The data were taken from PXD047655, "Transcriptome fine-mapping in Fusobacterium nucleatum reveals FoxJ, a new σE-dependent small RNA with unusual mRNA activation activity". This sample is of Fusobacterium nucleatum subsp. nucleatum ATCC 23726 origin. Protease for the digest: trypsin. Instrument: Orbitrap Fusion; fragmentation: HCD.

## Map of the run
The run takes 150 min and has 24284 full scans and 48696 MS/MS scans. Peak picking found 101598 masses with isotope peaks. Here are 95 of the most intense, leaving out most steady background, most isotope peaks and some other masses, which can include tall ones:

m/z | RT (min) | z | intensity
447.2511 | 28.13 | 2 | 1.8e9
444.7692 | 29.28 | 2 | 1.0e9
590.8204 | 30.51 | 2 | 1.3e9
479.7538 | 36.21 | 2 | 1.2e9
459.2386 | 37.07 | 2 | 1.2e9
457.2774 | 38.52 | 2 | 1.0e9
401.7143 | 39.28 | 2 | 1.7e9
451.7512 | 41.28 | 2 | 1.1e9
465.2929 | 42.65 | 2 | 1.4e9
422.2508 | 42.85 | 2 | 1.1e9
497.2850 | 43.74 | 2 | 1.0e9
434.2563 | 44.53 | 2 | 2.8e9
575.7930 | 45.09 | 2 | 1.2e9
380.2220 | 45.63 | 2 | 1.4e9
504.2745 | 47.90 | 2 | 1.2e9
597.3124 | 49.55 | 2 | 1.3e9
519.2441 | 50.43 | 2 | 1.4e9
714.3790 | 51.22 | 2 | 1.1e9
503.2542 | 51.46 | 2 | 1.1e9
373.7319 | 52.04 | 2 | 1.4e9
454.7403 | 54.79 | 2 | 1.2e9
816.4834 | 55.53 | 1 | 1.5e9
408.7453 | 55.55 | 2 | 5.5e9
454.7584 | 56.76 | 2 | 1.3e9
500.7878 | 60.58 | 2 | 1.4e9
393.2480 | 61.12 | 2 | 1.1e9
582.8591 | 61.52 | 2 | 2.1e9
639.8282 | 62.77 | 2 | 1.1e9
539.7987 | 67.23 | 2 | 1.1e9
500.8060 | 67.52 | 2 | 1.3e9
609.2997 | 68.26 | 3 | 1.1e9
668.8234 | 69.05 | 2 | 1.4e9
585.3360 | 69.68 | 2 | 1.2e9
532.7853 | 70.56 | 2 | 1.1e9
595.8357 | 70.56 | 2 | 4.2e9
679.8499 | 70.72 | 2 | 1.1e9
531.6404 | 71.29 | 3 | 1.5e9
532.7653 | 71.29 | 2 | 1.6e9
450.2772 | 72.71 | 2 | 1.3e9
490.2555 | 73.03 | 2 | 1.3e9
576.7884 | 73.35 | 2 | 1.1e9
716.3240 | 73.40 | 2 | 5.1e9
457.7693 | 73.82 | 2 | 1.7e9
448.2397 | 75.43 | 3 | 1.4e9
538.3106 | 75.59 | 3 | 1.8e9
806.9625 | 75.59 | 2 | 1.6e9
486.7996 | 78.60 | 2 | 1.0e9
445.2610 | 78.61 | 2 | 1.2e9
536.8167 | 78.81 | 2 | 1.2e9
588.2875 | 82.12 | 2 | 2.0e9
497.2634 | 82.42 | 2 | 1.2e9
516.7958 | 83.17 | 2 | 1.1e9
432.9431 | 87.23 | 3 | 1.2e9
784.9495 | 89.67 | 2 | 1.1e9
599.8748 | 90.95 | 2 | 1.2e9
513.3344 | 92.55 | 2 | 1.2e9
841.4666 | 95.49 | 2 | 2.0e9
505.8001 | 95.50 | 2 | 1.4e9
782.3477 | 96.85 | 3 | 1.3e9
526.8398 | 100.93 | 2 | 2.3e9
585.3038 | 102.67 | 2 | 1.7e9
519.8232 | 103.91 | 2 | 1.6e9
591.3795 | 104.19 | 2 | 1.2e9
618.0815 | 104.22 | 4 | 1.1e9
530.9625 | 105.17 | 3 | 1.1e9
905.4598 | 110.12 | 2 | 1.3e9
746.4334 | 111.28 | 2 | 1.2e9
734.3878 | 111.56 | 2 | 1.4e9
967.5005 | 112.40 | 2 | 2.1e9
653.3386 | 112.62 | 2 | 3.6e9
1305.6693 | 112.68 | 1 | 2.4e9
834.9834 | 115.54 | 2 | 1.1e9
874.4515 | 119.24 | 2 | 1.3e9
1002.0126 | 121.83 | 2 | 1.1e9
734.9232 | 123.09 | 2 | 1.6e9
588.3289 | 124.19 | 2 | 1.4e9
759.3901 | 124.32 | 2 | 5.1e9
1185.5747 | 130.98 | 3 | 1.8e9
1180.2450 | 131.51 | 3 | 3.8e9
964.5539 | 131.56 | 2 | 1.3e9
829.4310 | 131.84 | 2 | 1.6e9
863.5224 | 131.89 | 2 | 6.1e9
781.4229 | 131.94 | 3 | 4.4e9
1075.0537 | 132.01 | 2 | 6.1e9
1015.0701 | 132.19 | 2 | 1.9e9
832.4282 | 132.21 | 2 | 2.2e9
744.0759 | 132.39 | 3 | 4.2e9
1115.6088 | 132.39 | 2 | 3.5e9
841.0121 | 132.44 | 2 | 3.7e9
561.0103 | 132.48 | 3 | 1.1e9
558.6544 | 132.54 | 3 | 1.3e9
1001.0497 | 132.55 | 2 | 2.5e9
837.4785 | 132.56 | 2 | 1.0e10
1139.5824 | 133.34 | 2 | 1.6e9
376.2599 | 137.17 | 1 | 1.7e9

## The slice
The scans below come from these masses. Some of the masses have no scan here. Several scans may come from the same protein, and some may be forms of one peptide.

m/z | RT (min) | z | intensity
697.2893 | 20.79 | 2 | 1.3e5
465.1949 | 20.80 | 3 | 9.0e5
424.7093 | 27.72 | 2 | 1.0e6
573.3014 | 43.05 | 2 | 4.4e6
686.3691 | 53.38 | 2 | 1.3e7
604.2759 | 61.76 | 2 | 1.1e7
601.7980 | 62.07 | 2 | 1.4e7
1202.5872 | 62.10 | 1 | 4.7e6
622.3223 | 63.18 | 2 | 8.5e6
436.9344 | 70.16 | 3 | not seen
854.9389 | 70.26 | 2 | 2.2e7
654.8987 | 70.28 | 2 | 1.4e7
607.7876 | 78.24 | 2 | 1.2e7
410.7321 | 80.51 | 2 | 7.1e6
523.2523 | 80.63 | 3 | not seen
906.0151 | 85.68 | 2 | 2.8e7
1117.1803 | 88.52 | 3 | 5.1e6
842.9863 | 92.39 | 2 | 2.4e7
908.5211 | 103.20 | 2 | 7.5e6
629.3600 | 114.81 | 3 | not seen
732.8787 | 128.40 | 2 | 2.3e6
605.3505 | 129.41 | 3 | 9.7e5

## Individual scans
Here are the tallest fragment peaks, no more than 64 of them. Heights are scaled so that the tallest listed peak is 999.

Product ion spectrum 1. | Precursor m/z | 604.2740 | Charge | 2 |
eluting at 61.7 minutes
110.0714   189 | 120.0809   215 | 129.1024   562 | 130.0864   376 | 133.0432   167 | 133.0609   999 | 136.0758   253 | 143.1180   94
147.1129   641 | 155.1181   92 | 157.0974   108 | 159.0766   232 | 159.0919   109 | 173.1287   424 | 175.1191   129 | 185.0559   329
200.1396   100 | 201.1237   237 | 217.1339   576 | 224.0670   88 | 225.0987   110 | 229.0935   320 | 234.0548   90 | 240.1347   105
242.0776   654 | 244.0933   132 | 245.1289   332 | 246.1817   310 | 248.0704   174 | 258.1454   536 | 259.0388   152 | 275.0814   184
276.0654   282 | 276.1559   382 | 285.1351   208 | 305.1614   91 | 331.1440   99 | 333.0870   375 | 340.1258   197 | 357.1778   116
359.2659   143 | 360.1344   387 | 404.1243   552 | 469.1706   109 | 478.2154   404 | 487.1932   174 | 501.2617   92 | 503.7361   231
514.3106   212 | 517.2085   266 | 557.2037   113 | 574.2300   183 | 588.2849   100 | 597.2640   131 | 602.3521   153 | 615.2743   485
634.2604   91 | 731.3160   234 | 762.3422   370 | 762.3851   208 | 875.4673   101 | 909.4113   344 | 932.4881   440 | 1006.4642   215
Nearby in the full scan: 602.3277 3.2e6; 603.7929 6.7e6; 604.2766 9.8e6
Rank 1: DC(+57.02)GLC(+57.02)NEIVK
Match confidence: 99%
From: Glutamine amidotransferase, class I (trpG, D5RFM3)
Assignments: 147.1129 y1, 246.1817 y2, 359.2659 y3, 602.3521 y5, 762.3851 y6, 875.4673 y7, 932.4881 y8, 276.0654 b2, 333.0870 b3, 129.1024 y1-H2O, 130.0864 y1-NH3, 248.0704 a2, 133.0432 imm. C(cam)
Further peaks fit a co-eluting peptide: LSPFFHSDEK (2+, m/z 603.79): 201.1237 b2, 276.1559 y2, 478.2154 y4, 615.2743 y5, 762.3422 y6, 909.4113 y7, 1006.4642 y8

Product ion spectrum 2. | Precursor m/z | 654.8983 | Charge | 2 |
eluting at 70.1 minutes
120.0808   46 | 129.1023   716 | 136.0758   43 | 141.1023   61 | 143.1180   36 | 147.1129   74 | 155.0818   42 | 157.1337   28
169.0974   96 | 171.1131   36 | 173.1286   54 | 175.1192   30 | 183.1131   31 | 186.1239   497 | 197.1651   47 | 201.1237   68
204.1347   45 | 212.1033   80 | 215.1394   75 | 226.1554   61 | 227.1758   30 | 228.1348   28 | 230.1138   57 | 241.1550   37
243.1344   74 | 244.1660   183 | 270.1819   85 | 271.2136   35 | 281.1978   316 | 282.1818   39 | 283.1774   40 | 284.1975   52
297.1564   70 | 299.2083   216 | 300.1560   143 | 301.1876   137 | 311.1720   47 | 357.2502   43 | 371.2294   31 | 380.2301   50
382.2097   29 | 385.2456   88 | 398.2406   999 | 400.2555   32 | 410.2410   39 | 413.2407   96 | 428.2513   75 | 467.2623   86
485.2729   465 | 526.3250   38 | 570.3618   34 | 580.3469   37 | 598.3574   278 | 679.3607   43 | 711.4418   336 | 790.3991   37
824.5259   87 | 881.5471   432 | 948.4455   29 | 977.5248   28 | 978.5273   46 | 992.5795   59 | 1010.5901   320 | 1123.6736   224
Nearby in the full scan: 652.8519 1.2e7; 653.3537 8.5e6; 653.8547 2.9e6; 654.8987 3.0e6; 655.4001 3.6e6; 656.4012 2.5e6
Rank 1: GKLEGIIISPGPK
Match confidence: 99%
From: Glutamine amidotransferase, class I (trpG, D5RFM3)
Assignments: 147.1129 y1, 244.1660 y2, 301.1876 y3, 398.2406 y4, 881.5471 y9, 1010.5901 y10, 1123.6736 y11, 186.1239 b2, 299.2083 b3, 428.2513 b4, 485.2729 b5, 598.3574 b6, 711.4418 b7, 824.5259 b8, 129.1023 y1-H2O, 226.1554 y2-H2O, 283.1774 y3-H2O, 380.2301 y4-H2O, 992.5795 y10-H2O, 169.0974 b2-NH3, 281.1978 b3-H2O, 282.1818 b3-NH3, 410.2410 b4-H2O, 467.2623 b5-H2O, 580.3469 b6-H2O, 271.2136 a3, 400.2555 a4, 570.3618 a6, 143.1180 internal GI-CO, 155.0818 internal PG, 171.1131 internal GI, 173.1286 internal IS-CO, 183.1131 internal IS-H2O, 201.1237 internal IS, 215.1394 internal LE-CO, 227.1758 internal II, 243.1344 internal LE, 284.1975 internal GII, 300.1560 internal LEG, 371.2294 internal KLE, 413.2407 internal LEGI

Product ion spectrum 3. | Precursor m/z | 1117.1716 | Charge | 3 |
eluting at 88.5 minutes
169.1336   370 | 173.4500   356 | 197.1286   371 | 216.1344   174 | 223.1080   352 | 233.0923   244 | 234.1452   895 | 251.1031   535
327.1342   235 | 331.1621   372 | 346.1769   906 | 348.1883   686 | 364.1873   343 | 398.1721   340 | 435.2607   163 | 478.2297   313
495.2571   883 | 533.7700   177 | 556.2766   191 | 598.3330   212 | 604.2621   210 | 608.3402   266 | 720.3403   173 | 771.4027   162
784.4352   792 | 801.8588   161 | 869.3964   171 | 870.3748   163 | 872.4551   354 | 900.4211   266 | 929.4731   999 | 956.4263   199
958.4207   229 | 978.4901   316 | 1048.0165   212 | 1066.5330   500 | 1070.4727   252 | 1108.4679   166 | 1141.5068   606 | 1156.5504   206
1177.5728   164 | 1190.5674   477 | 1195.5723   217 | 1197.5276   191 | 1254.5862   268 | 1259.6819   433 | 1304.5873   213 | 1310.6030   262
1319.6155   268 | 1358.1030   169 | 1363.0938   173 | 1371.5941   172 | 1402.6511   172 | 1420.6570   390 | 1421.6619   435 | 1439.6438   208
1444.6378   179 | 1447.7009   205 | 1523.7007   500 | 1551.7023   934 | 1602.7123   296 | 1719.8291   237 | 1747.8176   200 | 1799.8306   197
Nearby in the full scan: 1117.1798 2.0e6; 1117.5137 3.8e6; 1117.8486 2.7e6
Rank 1: YSLVEETRPDETMPVYEDEHGTYIFNSK
Match confidence: 90%
From: Peptidase, U32 family (yegQ, D5RCV1)
Assignments: 234.1452 y2, 348.1883 y3, 495.2571 y4, 608.3402 y5, 771.4027 y6, 872.4551 y7, 929.4731 y8, 1066.5330 y9, 533.7700 y9++, 1195.5723 y10, 1310.6030 y11, 1439.6438 y12, 1602.7123 y13, 801.8588 y13++, 251.1031 b2, 364.1873 b3, 978.4901 b8, 1190.5674 b10, 1319.6155 b11, 1420.6570 b12, 1551.7023 b13, 1747.8176 b15, 1371.5941 b23++, 216.1344 y2-H2O, 331.1621 y3-NH3, 478.2297 y4-NH3, 1177.5728 y10-H2O, 956.4263 y16-H2O++, 233.0923 b2-H2O, 346.1769 b3-H2O, 1402.6511 b12-H2O, 1363.0938 b23-NH3++, 223.1080 a2, 1523.7007 a13, 1719.8291 a15, 169.1336 internal PV-CO, 197.1286 internal PV, 604.2621 internal PVYED, 1421.6619 b12 iso1

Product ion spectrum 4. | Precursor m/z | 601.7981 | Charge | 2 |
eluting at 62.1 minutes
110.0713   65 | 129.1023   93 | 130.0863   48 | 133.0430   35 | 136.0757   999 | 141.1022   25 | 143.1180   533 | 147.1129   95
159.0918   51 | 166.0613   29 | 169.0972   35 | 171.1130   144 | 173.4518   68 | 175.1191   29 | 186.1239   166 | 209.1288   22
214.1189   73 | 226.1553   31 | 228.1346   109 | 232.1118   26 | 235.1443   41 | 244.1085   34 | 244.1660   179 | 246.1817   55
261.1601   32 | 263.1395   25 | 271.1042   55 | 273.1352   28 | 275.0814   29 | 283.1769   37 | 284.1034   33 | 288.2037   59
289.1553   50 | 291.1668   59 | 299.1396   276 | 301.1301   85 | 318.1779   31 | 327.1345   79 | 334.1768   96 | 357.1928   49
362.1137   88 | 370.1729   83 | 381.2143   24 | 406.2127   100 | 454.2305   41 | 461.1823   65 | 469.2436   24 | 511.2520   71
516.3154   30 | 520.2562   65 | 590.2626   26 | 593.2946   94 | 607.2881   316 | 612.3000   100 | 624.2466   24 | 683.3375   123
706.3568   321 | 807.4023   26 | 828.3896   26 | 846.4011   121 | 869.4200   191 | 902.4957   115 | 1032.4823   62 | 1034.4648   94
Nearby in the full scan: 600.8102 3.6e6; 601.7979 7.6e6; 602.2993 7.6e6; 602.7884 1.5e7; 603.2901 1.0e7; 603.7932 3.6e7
Rank 1: GIYYVSNC(+57.02)VK
Match confidence: 99%
From: Peptidase, U32 family (yegQ, D5RCV1)
Assignments: 147.1129 y1, 246.1817 y2, 406.2127 y3, 520.2562 y4, 607.2881 y5, 706.3568 y6, 869.4200 y7, 1032.4823 y8, 171.1130 b2, 334.1768 b3, 683.3375 b6, 129.1023 y1-H2O, 130.0863 y1-NH3, 590.2626 y5-NH3, 143.1180 a2, 235.1443 internal YV-CO, 263.1395 internal YV, 275.0814 internal NC(+57.02), 299.1396 internal YY-CO, 327.1345 internal YY, 362.1137 internal SNC(+57.02), 461.1823 internal VSNC(+57.02), 133.0430 imm. C(cam), 136.0757 imm. Y

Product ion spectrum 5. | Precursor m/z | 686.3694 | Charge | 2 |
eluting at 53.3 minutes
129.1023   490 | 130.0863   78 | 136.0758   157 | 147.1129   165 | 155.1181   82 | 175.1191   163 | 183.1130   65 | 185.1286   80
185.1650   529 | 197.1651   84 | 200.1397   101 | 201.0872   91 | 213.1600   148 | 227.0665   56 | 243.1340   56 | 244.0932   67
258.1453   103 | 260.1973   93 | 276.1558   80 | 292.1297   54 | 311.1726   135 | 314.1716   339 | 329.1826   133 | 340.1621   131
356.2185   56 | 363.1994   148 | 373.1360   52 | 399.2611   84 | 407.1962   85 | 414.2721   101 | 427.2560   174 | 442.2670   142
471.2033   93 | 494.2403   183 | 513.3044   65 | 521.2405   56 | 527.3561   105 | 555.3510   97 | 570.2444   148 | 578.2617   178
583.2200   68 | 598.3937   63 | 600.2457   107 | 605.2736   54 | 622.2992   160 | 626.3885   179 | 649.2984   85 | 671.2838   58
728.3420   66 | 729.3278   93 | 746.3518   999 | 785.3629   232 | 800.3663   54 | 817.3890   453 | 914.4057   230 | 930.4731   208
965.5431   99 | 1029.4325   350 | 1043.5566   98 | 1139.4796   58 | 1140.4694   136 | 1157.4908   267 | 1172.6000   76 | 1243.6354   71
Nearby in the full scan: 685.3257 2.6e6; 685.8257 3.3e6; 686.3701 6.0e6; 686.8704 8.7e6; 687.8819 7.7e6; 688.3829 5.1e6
Rank 1: KAELLAPAGNMEK
Match confidence: 99%
From: Peptidase, U32 family (yegQ, D5RCV1)
Assignments: 147.1129 y1, 276.1558 y2, 407.1962 y3, 521.2405 y4, 578.2617 y5, 649.2984 y6, 746.3518 y7, 817.3890 y8, 930.4731 y9, 1043.5566 y10, 1172.6000 y11, 1243.6354 y12, 200.1397 b2, 329.1826 b3, 442.2670 b4, 555.3510 b5, 626.3885 b6, 965.5431 b10, 129.1023 y1-H2O, 130.0863 y1-NH3, 258.1453 y2-H2O, 728.3420 y7-H2O, 729.3278 y7-NH3, 800.3663 y8-NH3, 183.1130 b2-NH3, 311.1726 b3-H2O, 414.2721 a4, 527.3561 a5, 598.3937 a6, 185.1286 internal LA, 201.0872 internal AE, 243.1340 internal EL, 314.1716 internal AEL, 340.1621 internal PAGN, 356.2185 internal ELL, 427.2560 internal AELL, 471.2033 internal PAGNM, 600.2457 internal PAGNME
Further peaks fit a co-eluting peptide: VIQDEYQMSTR (2+, m/z 685.32): 175.1191 y1, 213.1600 b2, 363.1994 y3, 494.2403 y4, 622.2992 y5, 785.3629 y6, 914.4057 y7, 1029.4325 y8, 1157.4908 y9

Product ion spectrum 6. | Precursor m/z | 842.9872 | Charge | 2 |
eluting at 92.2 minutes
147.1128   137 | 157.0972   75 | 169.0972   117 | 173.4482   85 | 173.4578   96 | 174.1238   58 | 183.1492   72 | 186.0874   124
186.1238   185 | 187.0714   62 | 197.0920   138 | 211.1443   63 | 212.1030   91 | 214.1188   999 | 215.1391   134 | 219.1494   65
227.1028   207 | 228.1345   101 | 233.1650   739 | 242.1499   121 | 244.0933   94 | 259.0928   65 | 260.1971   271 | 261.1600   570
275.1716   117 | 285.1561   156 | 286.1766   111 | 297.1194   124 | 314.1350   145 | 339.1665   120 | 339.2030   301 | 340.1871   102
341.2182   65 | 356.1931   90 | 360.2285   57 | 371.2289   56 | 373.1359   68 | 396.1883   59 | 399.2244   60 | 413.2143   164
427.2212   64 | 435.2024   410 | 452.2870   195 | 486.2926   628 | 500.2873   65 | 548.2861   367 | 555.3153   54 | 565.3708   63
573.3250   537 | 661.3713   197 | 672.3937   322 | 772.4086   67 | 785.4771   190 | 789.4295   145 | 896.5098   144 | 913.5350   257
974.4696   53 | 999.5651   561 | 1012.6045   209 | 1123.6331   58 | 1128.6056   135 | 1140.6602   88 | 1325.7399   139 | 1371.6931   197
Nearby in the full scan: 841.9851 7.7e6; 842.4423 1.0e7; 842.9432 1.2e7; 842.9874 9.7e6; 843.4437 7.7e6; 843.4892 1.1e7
Rank 1: LFVGQQVQIVSPEIK
Match confidence: 99%
From: Peptidase, U32 family (yegQ, D5RCV1)
Assignments: 147.1128 y1, 260.1971 y2, 486.2926 y4, 573.3250 y5, 672.3937 y6, 785.4771 y7, 913.5350 y8, 1012.6045 y9, 1140.6602 y10, 1325.7399 y12, 261.1600 b2, 360.2285 b3, 371.2289 y3-H2O, 555.3153 y5-H2O, 896.5098 y8-NH3, 1123.6331 y10-NH3, 233.1650 a2, 285.1561 internal VGQ, 314.1350 internal SPE, 340.1871 internal PEI, 341.2182 internal VQI, 356.1931 internal QQV, 413.2143 internal VGQQ, 427.2212 internal SPEI

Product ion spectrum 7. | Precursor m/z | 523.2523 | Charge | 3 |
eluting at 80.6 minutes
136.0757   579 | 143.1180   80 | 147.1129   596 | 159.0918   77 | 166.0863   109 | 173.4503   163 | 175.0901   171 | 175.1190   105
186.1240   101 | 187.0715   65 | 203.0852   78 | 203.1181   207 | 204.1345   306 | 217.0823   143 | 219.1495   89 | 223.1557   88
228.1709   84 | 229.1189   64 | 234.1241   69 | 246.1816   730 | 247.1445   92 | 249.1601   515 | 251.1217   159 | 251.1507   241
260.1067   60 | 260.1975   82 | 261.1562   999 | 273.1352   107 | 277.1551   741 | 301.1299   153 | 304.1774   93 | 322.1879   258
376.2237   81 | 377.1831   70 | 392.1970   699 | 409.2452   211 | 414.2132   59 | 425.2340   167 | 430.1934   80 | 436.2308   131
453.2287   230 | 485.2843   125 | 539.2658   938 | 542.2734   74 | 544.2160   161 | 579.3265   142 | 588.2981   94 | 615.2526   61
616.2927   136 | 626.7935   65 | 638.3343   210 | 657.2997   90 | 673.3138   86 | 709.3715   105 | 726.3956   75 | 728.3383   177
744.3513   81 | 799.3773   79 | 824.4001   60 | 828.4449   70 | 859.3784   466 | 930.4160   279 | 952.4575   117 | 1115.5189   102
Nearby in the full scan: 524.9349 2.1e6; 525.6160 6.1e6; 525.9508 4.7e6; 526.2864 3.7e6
Rank 1: MALHYGADAVFMGGK
Match confidence: 99%
From: Peptidase, U32 family (yegQ, D5RCV1)
Assignments: 147.1129 y1, 204.1345 y2, 261.1562 y3, 392.1970 y4, 539.2658 y5, 638.3343 y6, 709.3715 y7, 824.4001 y8, 952.4575 y10, 1115.5189 y11, 626.7935 y12++, 203.0852 b2, 453.2287 b4, 616.2927 b5, 673.3138 b6, 744.3513 b7, 859.3784 b8, 430.1934 b8++, 930.4160 b9, 186.1240 y2-H2O, 175.0901 a2, 425.2340 a4, 588.2981 a5, 187.0715 internal AD, 219.1495 internal VF-CO, 223.1557 internal LH-CO, 247.1445 internal VF, 251.1507 internal LH, 273.1352 internal HY-CO, 301.1299 internal HY, 322.1879 internal ALH, 414.2132 internal LHY, 136.0757 imm. Y

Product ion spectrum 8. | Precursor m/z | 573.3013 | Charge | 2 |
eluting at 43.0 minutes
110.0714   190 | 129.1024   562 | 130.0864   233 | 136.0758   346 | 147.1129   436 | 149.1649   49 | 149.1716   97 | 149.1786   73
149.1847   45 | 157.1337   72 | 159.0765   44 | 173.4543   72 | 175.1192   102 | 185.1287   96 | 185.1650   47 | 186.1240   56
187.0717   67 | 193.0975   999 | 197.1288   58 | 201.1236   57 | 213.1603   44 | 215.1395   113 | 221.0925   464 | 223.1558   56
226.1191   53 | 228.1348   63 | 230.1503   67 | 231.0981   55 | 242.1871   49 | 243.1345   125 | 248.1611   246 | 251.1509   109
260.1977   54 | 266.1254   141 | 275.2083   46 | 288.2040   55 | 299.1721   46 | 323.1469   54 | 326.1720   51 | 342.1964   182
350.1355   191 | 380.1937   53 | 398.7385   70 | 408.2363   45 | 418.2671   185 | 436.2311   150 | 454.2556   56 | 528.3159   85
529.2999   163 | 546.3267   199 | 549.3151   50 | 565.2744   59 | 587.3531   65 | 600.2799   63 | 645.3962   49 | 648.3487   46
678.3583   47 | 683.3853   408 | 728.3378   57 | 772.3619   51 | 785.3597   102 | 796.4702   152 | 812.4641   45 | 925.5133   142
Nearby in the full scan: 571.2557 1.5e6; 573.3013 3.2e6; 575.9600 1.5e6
Rank 1: GYEIHQGITK
Match confidence: 99%
From: Cobyric acid synthase (cobQ, D5RA19)
Assignments: 147.1129 y1, 248.1611 y2, 418.2671 y4, 546.3267 y5, 683.3853 y6, 342.1964 y6++, 796.4702 y7, 398.7385 y7++, 925.5133 y8, 221.0925 b2, 350.1355 b3, 600.2799 b5, 728.3378 b6, 785.3597 b7, 129.1024 y1-H2O, 130.0864 y1-NH3, 230.1503 y2-H2O, 528.3159 y5-H2O, 529.2999 y5-NH3, 454.2556 y8-H2O++, 193.0975 a2, 197.1288 internal IT-H2O, 215.1395 internal IT, 223.1558 internal IH-CO, 243.1345 internal EI, 251.1509 internal IH, 266.1254 internal HQ, 299.1721 internal QGI, 323.1469 internal HQG, 380.1937 internal EIH, 436.2311 internal IHQG, 110.0714 imm. H, 136.0758 imm. Y

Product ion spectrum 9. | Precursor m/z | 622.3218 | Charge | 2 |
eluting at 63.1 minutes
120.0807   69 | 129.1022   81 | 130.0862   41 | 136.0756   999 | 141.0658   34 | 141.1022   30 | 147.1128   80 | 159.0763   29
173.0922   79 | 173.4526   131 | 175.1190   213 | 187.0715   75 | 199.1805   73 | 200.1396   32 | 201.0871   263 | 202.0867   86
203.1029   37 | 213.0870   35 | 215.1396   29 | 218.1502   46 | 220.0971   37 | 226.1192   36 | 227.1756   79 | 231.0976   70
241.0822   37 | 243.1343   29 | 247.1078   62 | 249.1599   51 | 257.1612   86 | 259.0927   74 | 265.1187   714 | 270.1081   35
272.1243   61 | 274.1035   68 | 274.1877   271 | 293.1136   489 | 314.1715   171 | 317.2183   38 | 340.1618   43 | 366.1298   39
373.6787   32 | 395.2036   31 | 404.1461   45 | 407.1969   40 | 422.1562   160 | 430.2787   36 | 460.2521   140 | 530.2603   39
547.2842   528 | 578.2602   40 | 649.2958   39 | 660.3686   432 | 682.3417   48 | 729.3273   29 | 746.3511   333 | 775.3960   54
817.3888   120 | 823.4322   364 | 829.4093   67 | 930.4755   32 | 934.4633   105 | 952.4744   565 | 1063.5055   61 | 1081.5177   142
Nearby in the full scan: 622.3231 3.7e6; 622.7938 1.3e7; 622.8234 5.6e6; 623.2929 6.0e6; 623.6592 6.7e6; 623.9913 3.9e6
Compared with scan 5, this peptide measures about 128.10 Da lighter. Shared peaks include scan 5's y1, y3, y5, y6, y7, y8 and y9. Moved by the same mass: that scan's b3 to 201.0871 (b2 here), b4 to 314.1715 (b3 here).
Rank 1: AELLAPAGNMEK
Match confidence: 99%
From: Peptidase, U32 family (yegQ, D5RCV1)
Assignments: 147.1128 y1, 407.1969 y3, 578.2602 y5, 649.2958 y6, 746.3511 y7, 373.6787 y7++, 817.3888 y8, 930.4755 y9, 201.0871 b2, 314.1715 b3, 129.1022 y1-H2O, 130.0862 y1-NH3, 729.3273 y7-NH3, 173.0922 a2
Further peaks fit a co-eluting peptide: YEEYLSGEVR (2+, m/z 622.79): 175.1190 y1, 274.1877 y2, 293.1136 b2, 422.1562 b3, 460.2521 y4, 547.2842 y5, 660.3686 y6, 823.4322 y7, 952.4744 y8, 1081.5177 y9

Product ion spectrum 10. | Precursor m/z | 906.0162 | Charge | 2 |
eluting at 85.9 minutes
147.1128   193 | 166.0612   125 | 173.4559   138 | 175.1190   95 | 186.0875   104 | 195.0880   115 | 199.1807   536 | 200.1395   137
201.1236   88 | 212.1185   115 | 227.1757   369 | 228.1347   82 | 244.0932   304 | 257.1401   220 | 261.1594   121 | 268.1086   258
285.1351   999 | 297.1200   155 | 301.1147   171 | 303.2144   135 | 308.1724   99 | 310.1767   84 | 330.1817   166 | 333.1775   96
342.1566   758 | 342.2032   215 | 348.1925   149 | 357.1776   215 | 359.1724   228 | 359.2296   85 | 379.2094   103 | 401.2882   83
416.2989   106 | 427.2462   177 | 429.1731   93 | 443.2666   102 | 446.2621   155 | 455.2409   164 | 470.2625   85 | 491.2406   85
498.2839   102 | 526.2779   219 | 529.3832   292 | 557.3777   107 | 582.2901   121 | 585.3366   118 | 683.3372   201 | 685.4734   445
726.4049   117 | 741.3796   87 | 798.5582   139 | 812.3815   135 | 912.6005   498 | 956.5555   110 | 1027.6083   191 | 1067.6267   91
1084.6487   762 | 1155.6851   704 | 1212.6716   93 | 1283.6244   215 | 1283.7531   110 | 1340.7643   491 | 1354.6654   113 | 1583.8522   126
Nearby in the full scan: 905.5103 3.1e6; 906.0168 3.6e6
Rank 1: KLLDQGQAGDNIGVLLR with an M+1 precursor
Match confidence: 35%
Also possible: EVIPLLKDGFNPQGKR 30%
The fragments do not clearly separate these candidates.
From: Elongation factor Tu (tuf, Q8R603), if the peptide is right
Assignments (first sequence): 175.1190 y1, 401.2882 y3, 557.3777 y5, 956.5555 y9, 1212.6716 y12, 470.2625 y9-NH3++
Further peaks fit a co-eluting peptide: FHGIAPFNIETGNTYK (2+, m/z 904.95): 147.1128 y1, 285.1351 b2, 310.1767 y2, 342.1566 b3, 455.2409 b4, 526.2779 b5, 582.2901 y5, 683.3372 y6, 812.3815 y7, 1283.6244 y11, 1354.6654 y12

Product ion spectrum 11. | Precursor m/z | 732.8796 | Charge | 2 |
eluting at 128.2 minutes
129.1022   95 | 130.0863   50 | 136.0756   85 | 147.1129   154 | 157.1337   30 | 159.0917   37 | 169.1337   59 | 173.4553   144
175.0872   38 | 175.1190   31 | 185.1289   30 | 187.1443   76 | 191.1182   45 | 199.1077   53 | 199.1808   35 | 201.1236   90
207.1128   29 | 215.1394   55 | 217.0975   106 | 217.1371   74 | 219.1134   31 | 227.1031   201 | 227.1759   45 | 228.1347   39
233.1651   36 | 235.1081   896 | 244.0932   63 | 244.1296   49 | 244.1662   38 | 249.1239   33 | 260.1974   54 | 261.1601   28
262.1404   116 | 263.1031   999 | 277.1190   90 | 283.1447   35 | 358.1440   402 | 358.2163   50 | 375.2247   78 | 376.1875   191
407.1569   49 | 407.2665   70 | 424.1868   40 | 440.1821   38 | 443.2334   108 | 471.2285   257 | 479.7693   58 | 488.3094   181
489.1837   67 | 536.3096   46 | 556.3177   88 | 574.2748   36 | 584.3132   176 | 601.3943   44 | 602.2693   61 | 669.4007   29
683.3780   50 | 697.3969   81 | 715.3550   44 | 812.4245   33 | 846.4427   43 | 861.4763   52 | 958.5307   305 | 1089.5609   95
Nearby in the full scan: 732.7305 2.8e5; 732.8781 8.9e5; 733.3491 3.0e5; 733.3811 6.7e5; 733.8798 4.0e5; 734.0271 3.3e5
Rank 1: DFIMPEMILLDK
Match confidence: 99%
From: Peptidase, U32 family (yegQ, D5RCV1)
Assignments: 147.1129 y1, 262.1404 y2, 375.2247 y3, 488.3094 y4, 601.3943 y5, 861.4763 y7, 958.5307 y8, 479.7693 y8++, 1089.5609 y9, 263.1031 b2, 376.1875 b3, 129.1022 y1-H2O, 130.0863 y1-NH3, 244.1296 y2-H2O, 235.1081 a2, 199.1077 internal PE-CO, 199.1808 internal IL-CO, 227.1031 internal PE, 227.1759 internal IL, 233.1651 internal FI-CO, 261.1601 internal FI, 358.1440 internal MPE, 358.2163 internal MIL, 471.2285 internal IMPE, 489.1837 internal MPEM, 584.3132 internal PEMIL, 697.3969 internal PEMILL

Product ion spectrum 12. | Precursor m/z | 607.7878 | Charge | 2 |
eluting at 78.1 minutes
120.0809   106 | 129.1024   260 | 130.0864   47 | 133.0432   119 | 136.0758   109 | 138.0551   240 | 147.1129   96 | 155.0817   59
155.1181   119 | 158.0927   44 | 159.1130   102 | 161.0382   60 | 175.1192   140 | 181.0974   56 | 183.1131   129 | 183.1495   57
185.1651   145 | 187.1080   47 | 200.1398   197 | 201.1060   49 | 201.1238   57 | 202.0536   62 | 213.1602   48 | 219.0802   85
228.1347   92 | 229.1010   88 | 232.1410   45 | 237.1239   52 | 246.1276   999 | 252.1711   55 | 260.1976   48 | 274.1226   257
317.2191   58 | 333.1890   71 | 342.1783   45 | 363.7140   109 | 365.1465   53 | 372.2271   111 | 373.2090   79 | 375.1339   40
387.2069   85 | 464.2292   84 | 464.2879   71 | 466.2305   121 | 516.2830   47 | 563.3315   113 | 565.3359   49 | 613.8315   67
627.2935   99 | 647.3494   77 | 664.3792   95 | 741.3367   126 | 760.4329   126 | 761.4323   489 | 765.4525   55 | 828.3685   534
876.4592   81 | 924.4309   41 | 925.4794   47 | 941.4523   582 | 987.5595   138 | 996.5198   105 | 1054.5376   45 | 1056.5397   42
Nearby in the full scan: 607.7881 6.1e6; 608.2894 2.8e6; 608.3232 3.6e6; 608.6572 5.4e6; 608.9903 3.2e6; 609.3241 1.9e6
Rank 1: C(+57.02)LLSNYMTGR
Match confidence: 99%
From: Peptidase, U32 family (yegQ, D5RCV1)
Assignments: 175.1192 y1, 232.1410 y2, 333.1890 y3, 464.2292 y4, 627.2935 y5, 741.3367 y6, 828.3685 y7, 941.4523 y8, 1054.5376 y9, 274.1226 b2, 387.2069 b3, 158.0927 y1-NH3, 924.4309 y8-NH3, 133.0432 a1, 246.1276 a2, 183.1131 internal LS-H2O, 201.1238 internal LS, 365.1465 internal SNY, 136.0758 imm. Y

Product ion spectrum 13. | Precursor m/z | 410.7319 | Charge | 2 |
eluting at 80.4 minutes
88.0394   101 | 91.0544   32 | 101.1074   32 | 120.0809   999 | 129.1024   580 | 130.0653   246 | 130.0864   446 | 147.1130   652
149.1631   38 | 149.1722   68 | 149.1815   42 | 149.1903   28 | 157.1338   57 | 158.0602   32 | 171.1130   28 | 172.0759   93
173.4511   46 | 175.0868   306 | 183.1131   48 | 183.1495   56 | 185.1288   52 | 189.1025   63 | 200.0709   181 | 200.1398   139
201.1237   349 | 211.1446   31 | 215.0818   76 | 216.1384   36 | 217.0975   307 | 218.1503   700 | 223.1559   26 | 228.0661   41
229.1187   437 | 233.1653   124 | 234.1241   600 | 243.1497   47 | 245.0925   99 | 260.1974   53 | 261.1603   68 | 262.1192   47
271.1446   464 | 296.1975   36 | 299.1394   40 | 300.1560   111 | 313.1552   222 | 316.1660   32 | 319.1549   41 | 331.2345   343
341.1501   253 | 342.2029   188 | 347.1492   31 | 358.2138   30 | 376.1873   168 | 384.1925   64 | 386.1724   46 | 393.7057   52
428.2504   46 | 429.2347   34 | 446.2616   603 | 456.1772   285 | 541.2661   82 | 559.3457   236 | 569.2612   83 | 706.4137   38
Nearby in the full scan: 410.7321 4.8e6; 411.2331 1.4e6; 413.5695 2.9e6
Rank 1: NFLDLAK
Match confidence: 99%
From: Glutamine amidotransferase, class I (trpG, D5RFM3)
Assignments: 147.1130 y1, 218.1503 y2, 331.2345 y3, 446.2616 y4, 559.3457 y5, 706.4137 y6, 262.1192 b2, 129.1024 y1-H2O, 130.0864 y1-NH3, 200.1398 y2-H2O, 201.1237 y2-NH3, 428.2504 y4-H2O, 429.2347 y4-NH3, 245.0925 b2-NH3, 234.1241 a2, 157.1338 internal LA-CO, 185.1288 internal LA, 229.1187 internal LD, 233.1653 internal FL-CO, 261.1603 internal FL, 300.1560 internal DLA, 342.2029 internal LDL, 376.1873 internal FLD, 88.0394 imm. D, 101.1074 imm. K, 120.0809 imm. F

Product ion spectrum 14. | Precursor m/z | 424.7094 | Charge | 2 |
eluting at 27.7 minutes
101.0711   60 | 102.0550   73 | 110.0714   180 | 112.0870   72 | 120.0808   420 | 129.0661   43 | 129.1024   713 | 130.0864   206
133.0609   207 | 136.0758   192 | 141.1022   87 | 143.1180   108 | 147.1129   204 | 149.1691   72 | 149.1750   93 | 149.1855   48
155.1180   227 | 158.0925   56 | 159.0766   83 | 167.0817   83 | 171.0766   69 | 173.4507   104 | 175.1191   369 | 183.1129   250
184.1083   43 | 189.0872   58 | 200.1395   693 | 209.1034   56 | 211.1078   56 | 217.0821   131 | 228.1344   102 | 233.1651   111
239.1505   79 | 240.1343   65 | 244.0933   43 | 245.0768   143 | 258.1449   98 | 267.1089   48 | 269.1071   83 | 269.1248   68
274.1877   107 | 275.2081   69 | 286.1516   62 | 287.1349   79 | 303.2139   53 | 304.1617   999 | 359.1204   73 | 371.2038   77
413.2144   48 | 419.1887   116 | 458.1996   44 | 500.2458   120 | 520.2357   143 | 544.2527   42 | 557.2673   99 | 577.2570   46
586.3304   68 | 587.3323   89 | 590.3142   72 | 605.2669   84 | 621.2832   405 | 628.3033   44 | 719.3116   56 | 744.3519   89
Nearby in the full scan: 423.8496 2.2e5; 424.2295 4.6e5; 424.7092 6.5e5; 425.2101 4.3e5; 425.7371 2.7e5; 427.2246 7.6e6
Rank 1: NLTTDER
Match confidence: 99%
From: Cobyric acid synthase (cobQ, D5RA19)
Assignments: 175.1191 y1, 304.1617 y2, 419.1887 y3, 520.2357 y4, 621.2832 y5, 228.1344 b2, 158.0925 y1-NH3, 286.1516 y2-H2O, 287.1349 y2-NH3, 211.1078 b2-NH3, 200.1395 a2, 102.0550 imm. E, 112.0870 imm. R-NH3

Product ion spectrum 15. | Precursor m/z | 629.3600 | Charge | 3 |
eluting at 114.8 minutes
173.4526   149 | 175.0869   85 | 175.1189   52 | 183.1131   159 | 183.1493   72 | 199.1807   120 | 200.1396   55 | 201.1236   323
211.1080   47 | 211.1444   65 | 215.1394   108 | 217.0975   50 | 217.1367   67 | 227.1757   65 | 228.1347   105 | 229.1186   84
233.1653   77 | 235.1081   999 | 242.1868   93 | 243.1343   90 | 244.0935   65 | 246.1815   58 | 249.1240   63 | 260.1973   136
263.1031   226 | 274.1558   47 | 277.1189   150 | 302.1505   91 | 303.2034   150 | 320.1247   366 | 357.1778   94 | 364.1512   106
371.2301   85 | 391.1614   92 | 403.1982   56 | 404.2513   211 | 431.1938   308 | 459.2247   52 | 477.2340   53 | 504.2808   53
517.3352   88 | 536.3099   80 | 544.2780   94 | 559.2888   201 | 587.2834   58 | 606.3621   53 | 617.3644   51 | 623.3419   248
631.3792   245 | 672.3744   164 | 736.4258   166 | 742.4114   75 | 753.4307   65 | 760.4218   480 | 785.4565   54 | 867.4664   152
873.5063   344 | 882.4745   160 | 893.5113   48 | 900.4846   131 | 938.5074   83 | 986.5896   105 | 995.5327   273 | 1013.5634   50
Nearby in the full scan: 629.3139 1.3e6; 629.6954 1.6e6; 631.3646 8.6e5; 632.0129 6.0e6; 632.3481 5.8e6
Rank 1: EVLKPGFEIIENLTGVK
Match confidence: 99%
From: Cobyric acid synthase (cobQ, D5RA19)
Assignments: 246.1815 y2, 303.2034 y3, 404.2513 y4, 517.3352 y5, 631.3792 y6, 760.4218 y7, 873.5063 y8, 986.5896 y9, 229.1186 b2, 900.4846 b8, 1013.5634 b9, 742.4114 y7-H2O, 623.3419 y11-NH3++, 211.1080 b2-H2O, 606.3621 b6-H2O, 753.4307 b7-H2O, 882.4745 b8-H2O, 201.1236 a2, 302.1505 internal PGF, 357.1778 internal IEN, 371.2301 internal LTGV, 431.1938 internal PGFE, 544.2780 internal PGFEI

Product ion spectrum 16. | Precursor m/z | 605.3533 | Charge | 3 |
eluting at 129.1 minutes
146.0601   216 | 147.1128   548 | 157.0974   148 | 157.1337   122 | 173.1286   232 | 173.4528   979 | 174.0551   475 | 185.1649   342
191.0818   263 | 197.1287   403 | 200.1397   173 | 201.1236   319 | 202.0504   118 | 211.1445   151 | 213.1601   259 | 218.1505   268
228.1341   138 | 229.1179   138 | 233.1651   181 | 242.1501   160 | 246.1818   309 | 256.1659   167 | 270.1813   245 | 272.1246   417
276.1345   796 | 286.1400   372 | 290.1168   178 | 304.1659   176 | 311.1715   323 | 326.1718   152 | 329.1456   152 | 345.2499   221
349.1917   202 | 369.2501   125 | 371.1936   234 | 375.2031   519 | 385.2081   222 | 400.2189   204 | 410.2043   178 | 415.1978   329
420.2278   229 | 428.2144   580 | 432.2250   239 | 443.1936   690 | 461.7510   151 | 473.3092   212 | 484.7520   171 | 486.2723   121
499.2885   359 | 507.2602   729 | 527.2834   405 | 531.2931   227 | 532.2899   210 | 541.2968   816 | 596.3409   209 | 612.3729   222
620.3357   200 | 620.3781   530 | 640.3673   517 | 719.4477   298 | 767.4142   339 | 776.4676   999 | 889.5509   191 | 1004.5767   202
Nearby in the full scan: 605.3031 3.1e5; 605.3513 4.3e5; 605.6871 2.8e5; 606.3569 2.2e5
Rank 1: VGVDGVIVADLGVFQVVK
Match confidence: 99%
From: Peptidase, U32 family (yegQ, D5RCV1)
Assignments: 147.1128 y1, 246.1818 y2, 345.2499 y3, 173.1286 y3++, 473.3092 y4, 620.3781 y5, 719.4477 y6, 776.4676 y7, 889.5509 y8, 1004.5767 y9, 157.0974 b2, 256.1659 b3, 371.1936 b4, 428.2144 b5, 527.2834 b6, 640.3673 b7, 410.2043 b5-H2O, 400.2189 a5, 499.2885 a6, 612.3729 a7, 270.1813 internal GVI, 272.1246 internal GVD, 286.1400 internal VAD, 304.1659 internal GVF, 329.1456 internal GVDG, 369.2501 internal GVIV, 375.2031 internal VFQ, 385.2081 internal DGVI, 432.2250 internal GVFQ

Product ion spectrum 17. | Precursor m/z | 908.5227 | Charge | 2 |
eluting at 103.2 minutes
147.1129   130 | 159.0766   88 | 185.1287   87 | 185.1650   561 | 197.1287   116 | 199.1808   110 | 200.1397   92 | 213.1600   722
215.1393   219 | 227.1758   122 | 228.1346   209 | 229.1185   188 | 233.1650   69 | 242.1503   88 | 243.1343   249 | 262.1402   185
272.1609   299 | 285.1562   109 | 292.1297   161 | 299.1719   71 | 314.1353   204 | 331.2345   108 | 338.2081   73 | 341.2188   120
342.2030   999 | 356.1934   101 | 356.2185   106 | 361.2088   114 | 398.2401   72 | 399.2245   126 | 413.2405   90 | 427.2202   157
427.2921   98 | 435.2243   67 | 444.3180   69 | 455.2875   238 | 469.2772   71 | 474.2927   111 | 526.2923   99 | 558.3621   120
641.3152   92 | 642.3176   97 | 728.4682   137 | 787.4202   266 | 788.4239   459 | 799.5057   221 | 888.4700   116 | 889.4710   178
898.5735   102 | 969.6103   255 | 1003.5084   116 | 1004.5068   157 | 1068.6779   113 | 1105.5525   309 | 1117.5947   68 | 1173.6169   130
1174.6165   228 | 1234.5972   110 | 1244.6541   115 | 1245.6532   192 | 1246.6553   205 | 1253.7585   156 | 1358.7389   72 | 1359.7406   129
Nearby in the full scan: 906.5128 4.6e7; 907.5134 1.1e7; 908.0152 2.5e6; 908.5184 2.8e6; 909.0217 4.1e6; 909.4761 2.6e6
Rank 1: SALYQGQVAVAGINILAK
Match confidence: 99%
From: V-type sodium ATPase, K subunit (ntpK, D5RFN1)
Assignments: 147.1129 y1, 331.2345 y3, 444.3180 y4, 558.3621 y5, 728.4682 y7, 799.5057 y8, 898.5735 y9, 969.6103 y10, 1068.6779 y11, 1253.7585 y13, 159.0766 b2, 272.1609 b3, 435.2243 b4, 200.1397 y2-H2O, 427.2921 y4-NH3

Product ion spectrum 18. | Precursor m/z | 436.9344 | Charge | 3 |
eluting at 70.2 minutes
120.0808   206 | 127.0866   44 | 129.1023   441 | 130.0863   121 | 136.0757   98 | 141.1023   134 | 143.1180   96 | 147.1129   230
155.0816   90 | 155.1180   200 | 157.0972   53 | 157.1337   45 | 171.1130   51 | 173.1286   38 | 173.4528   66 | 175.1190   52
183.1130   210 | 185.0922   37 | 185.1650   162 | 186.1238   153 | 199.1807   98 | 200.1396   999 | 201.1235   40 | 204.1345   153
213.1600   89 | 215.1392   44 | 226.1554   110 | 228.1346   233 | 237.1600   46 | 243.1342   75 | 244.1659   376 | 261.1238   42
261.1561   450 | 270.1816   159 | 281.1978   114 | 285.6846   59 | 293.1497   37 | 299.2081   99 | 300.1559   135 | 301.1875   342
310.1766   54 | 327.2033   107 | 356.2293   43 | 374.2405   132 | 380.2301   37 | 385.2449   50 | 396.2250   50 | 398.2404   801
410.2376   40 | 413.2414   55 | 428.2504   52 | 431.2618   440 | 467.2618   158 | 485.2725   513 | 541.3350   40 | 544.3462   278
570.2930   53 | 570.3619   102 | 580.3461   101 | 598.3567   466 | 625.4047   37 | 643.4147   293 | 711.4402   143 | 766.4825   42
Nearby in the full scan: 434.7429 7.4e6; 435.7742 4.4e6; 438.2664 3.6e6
The same neutral mass as scan 2, in a different charge state and at about the same time. The peaks in common include that scan's b4, b5, b6, b7, y1, y2, y3 and y4.
Rank 1: GKLEGIIISPGPK
Match confidence: 99%
From: Glutamine amidotransferase, class I (trpG, D5RFM3)
Assignments: 147.1129 y1, 244.1659 y2, 301.1875 y3, 398.2404 y4, 186.1238 b2, 299.2081 b3, 428.2504 b4, 485.2725 b5, 598.3567 b6, 711.4402 b7, 129.1023 y1-H2O, 130.0863 y1-NH3, 226.1554 y2-H2O, 380.2301 y4-H2O, 281.1978 b3-H2O, 141.1023 b3-H2O++, 410.2376 b4-H2O, 467.2618 b5-H2O, 580.3461 b6-H2O, 570.3619 a6, 431.2618 p-NH3+++, 127.0866 internal PG-CO, 143.1180 internal GI-CO, 155.0816 internal PG, 157.0972 internal SP-CO, 171.1130 internal GI, 173.1286 internal IS-CO, 183.1130 internal IS-H2O, 185.0922 internal SP, 201.1235 internal IS, 215.1392 internal LE-CO, 243.1342 internal LE, 300.1559 internal LEG, 413.2414 internal LEGI

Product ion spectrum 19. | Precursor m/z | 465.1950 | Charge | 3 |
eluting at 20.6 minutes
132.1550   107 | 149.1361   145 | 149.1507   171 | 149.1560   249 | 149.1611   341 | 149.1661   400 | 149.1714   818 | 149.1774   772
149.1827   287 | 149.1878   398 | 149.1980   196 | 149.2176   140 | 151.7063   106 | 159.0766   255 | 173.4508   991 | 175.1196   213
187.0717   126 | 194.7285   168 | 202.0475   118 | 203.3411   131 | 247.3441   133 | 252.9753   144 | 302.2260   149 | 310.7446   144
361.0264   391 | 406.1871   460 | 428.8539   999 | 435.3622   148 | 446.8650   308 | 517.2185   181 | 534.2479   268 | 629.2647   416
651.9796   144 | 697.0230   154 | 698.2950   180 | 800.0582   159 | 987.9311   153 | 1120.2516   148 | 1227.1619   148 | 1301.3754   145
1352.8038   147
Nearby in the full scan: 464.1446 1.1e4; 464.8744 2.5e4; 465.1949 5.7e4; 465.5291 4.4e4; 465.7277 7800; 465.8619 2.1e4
Rank 1: DANRGDC(+57.02)AQAC(+57.02)R
Match confidence: 90%
From: Peptidase, U32 family (yegQ, D5RCV1)
Assignments: 175.1196 y1, 406.1871 y3, 534.2479 y4, 187.0717 b2, 629.2647 b6, 517.2185 y4-NH3, 159.0766 a2

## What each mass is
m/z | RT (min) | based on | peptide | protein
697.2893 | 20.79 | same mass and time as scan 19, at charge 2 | DANRGDC(+57.02)AQAC(+57.02)R | yegQ
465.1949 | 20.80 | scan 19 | DANRGDC(+57.02)AQAC(+57.02)R | yegQ
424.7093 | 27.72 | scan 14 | NLTTDER | cobQ
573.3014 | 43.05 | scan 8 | GYEIHQGITK | cobQ
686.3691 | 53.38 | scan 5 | KAELLAPAGNMEK | yegQ
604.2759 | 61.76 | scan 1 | DC(+57.02)GLC(+57.02)NEIVK | trpG
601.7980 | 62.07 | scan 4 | GIYYVSNC(+57.02)VK | yegQ
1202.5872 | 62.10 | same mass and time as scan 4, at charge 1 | GIYYVSNC(+57.02)VK | yegQ
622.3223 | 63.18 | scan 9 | AELLAPAGNMEK | yegQ
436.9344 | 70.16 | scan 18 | GKLEGIIISPGPK | trpG
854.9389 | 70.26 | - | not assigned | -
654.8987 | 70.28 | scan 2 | GKLEGIIISPGPK | trpG
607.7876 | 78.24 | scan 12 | C(+57.02)LLSNYMTGR | yegQ
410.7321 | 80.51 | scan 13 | NFLDLAK | trpG
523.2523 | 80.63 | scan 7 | MALHYGADAVFMGGK | yegQ
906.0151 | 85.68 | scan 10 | KLLDQGQAGDNIGVLLR with an M+1 precursor (only a guess) | tuf, if the peptide is right
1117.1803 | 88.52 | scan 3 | YSLVEETRPDETMPVYEDEHGTYIFNSK | yegQ
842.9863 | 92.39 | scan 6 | LFVGQQVQIVSPEIK | yegQ
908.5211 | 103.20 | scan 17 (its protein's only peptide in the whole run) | SALYQGQVAVAGINILAK | ntpK (rests on one peptide)
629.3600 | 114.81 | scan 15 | EVLKPGFEIIENLTGVK | cobQ
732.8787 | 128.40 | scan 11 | DFIMPEMILLDK | yegQ
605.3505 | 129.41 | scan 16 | VGVDGVIVADLGVFQVVK | yegQ

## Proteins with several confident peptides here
- Scans 1, 2, 13 and 18: 3 peptides of Glutamine amidotransferase, class I (trpG, D5RFM3). These scans cover residues 46-58, 62-71 and 187-193 of its 203 residues.
- Scans 3, 4, 5, 6, 7, 9, 11, 12, 16 and 19: 10 peptides of Peptidase, U32 family (yegQ, D5RCV1). These scans cover residues 6-18, 21-35, 91-108, 179-200, 203-230, 257-266, 347-361 and 364-375 of its 410 residues.
- Scans 8, 14 and 15: 3 peptides of Cobyric acid synthase (cobQ, D5RA19). These scans cover residues 204-220, 399-408 and 413-419 of its 496 residues.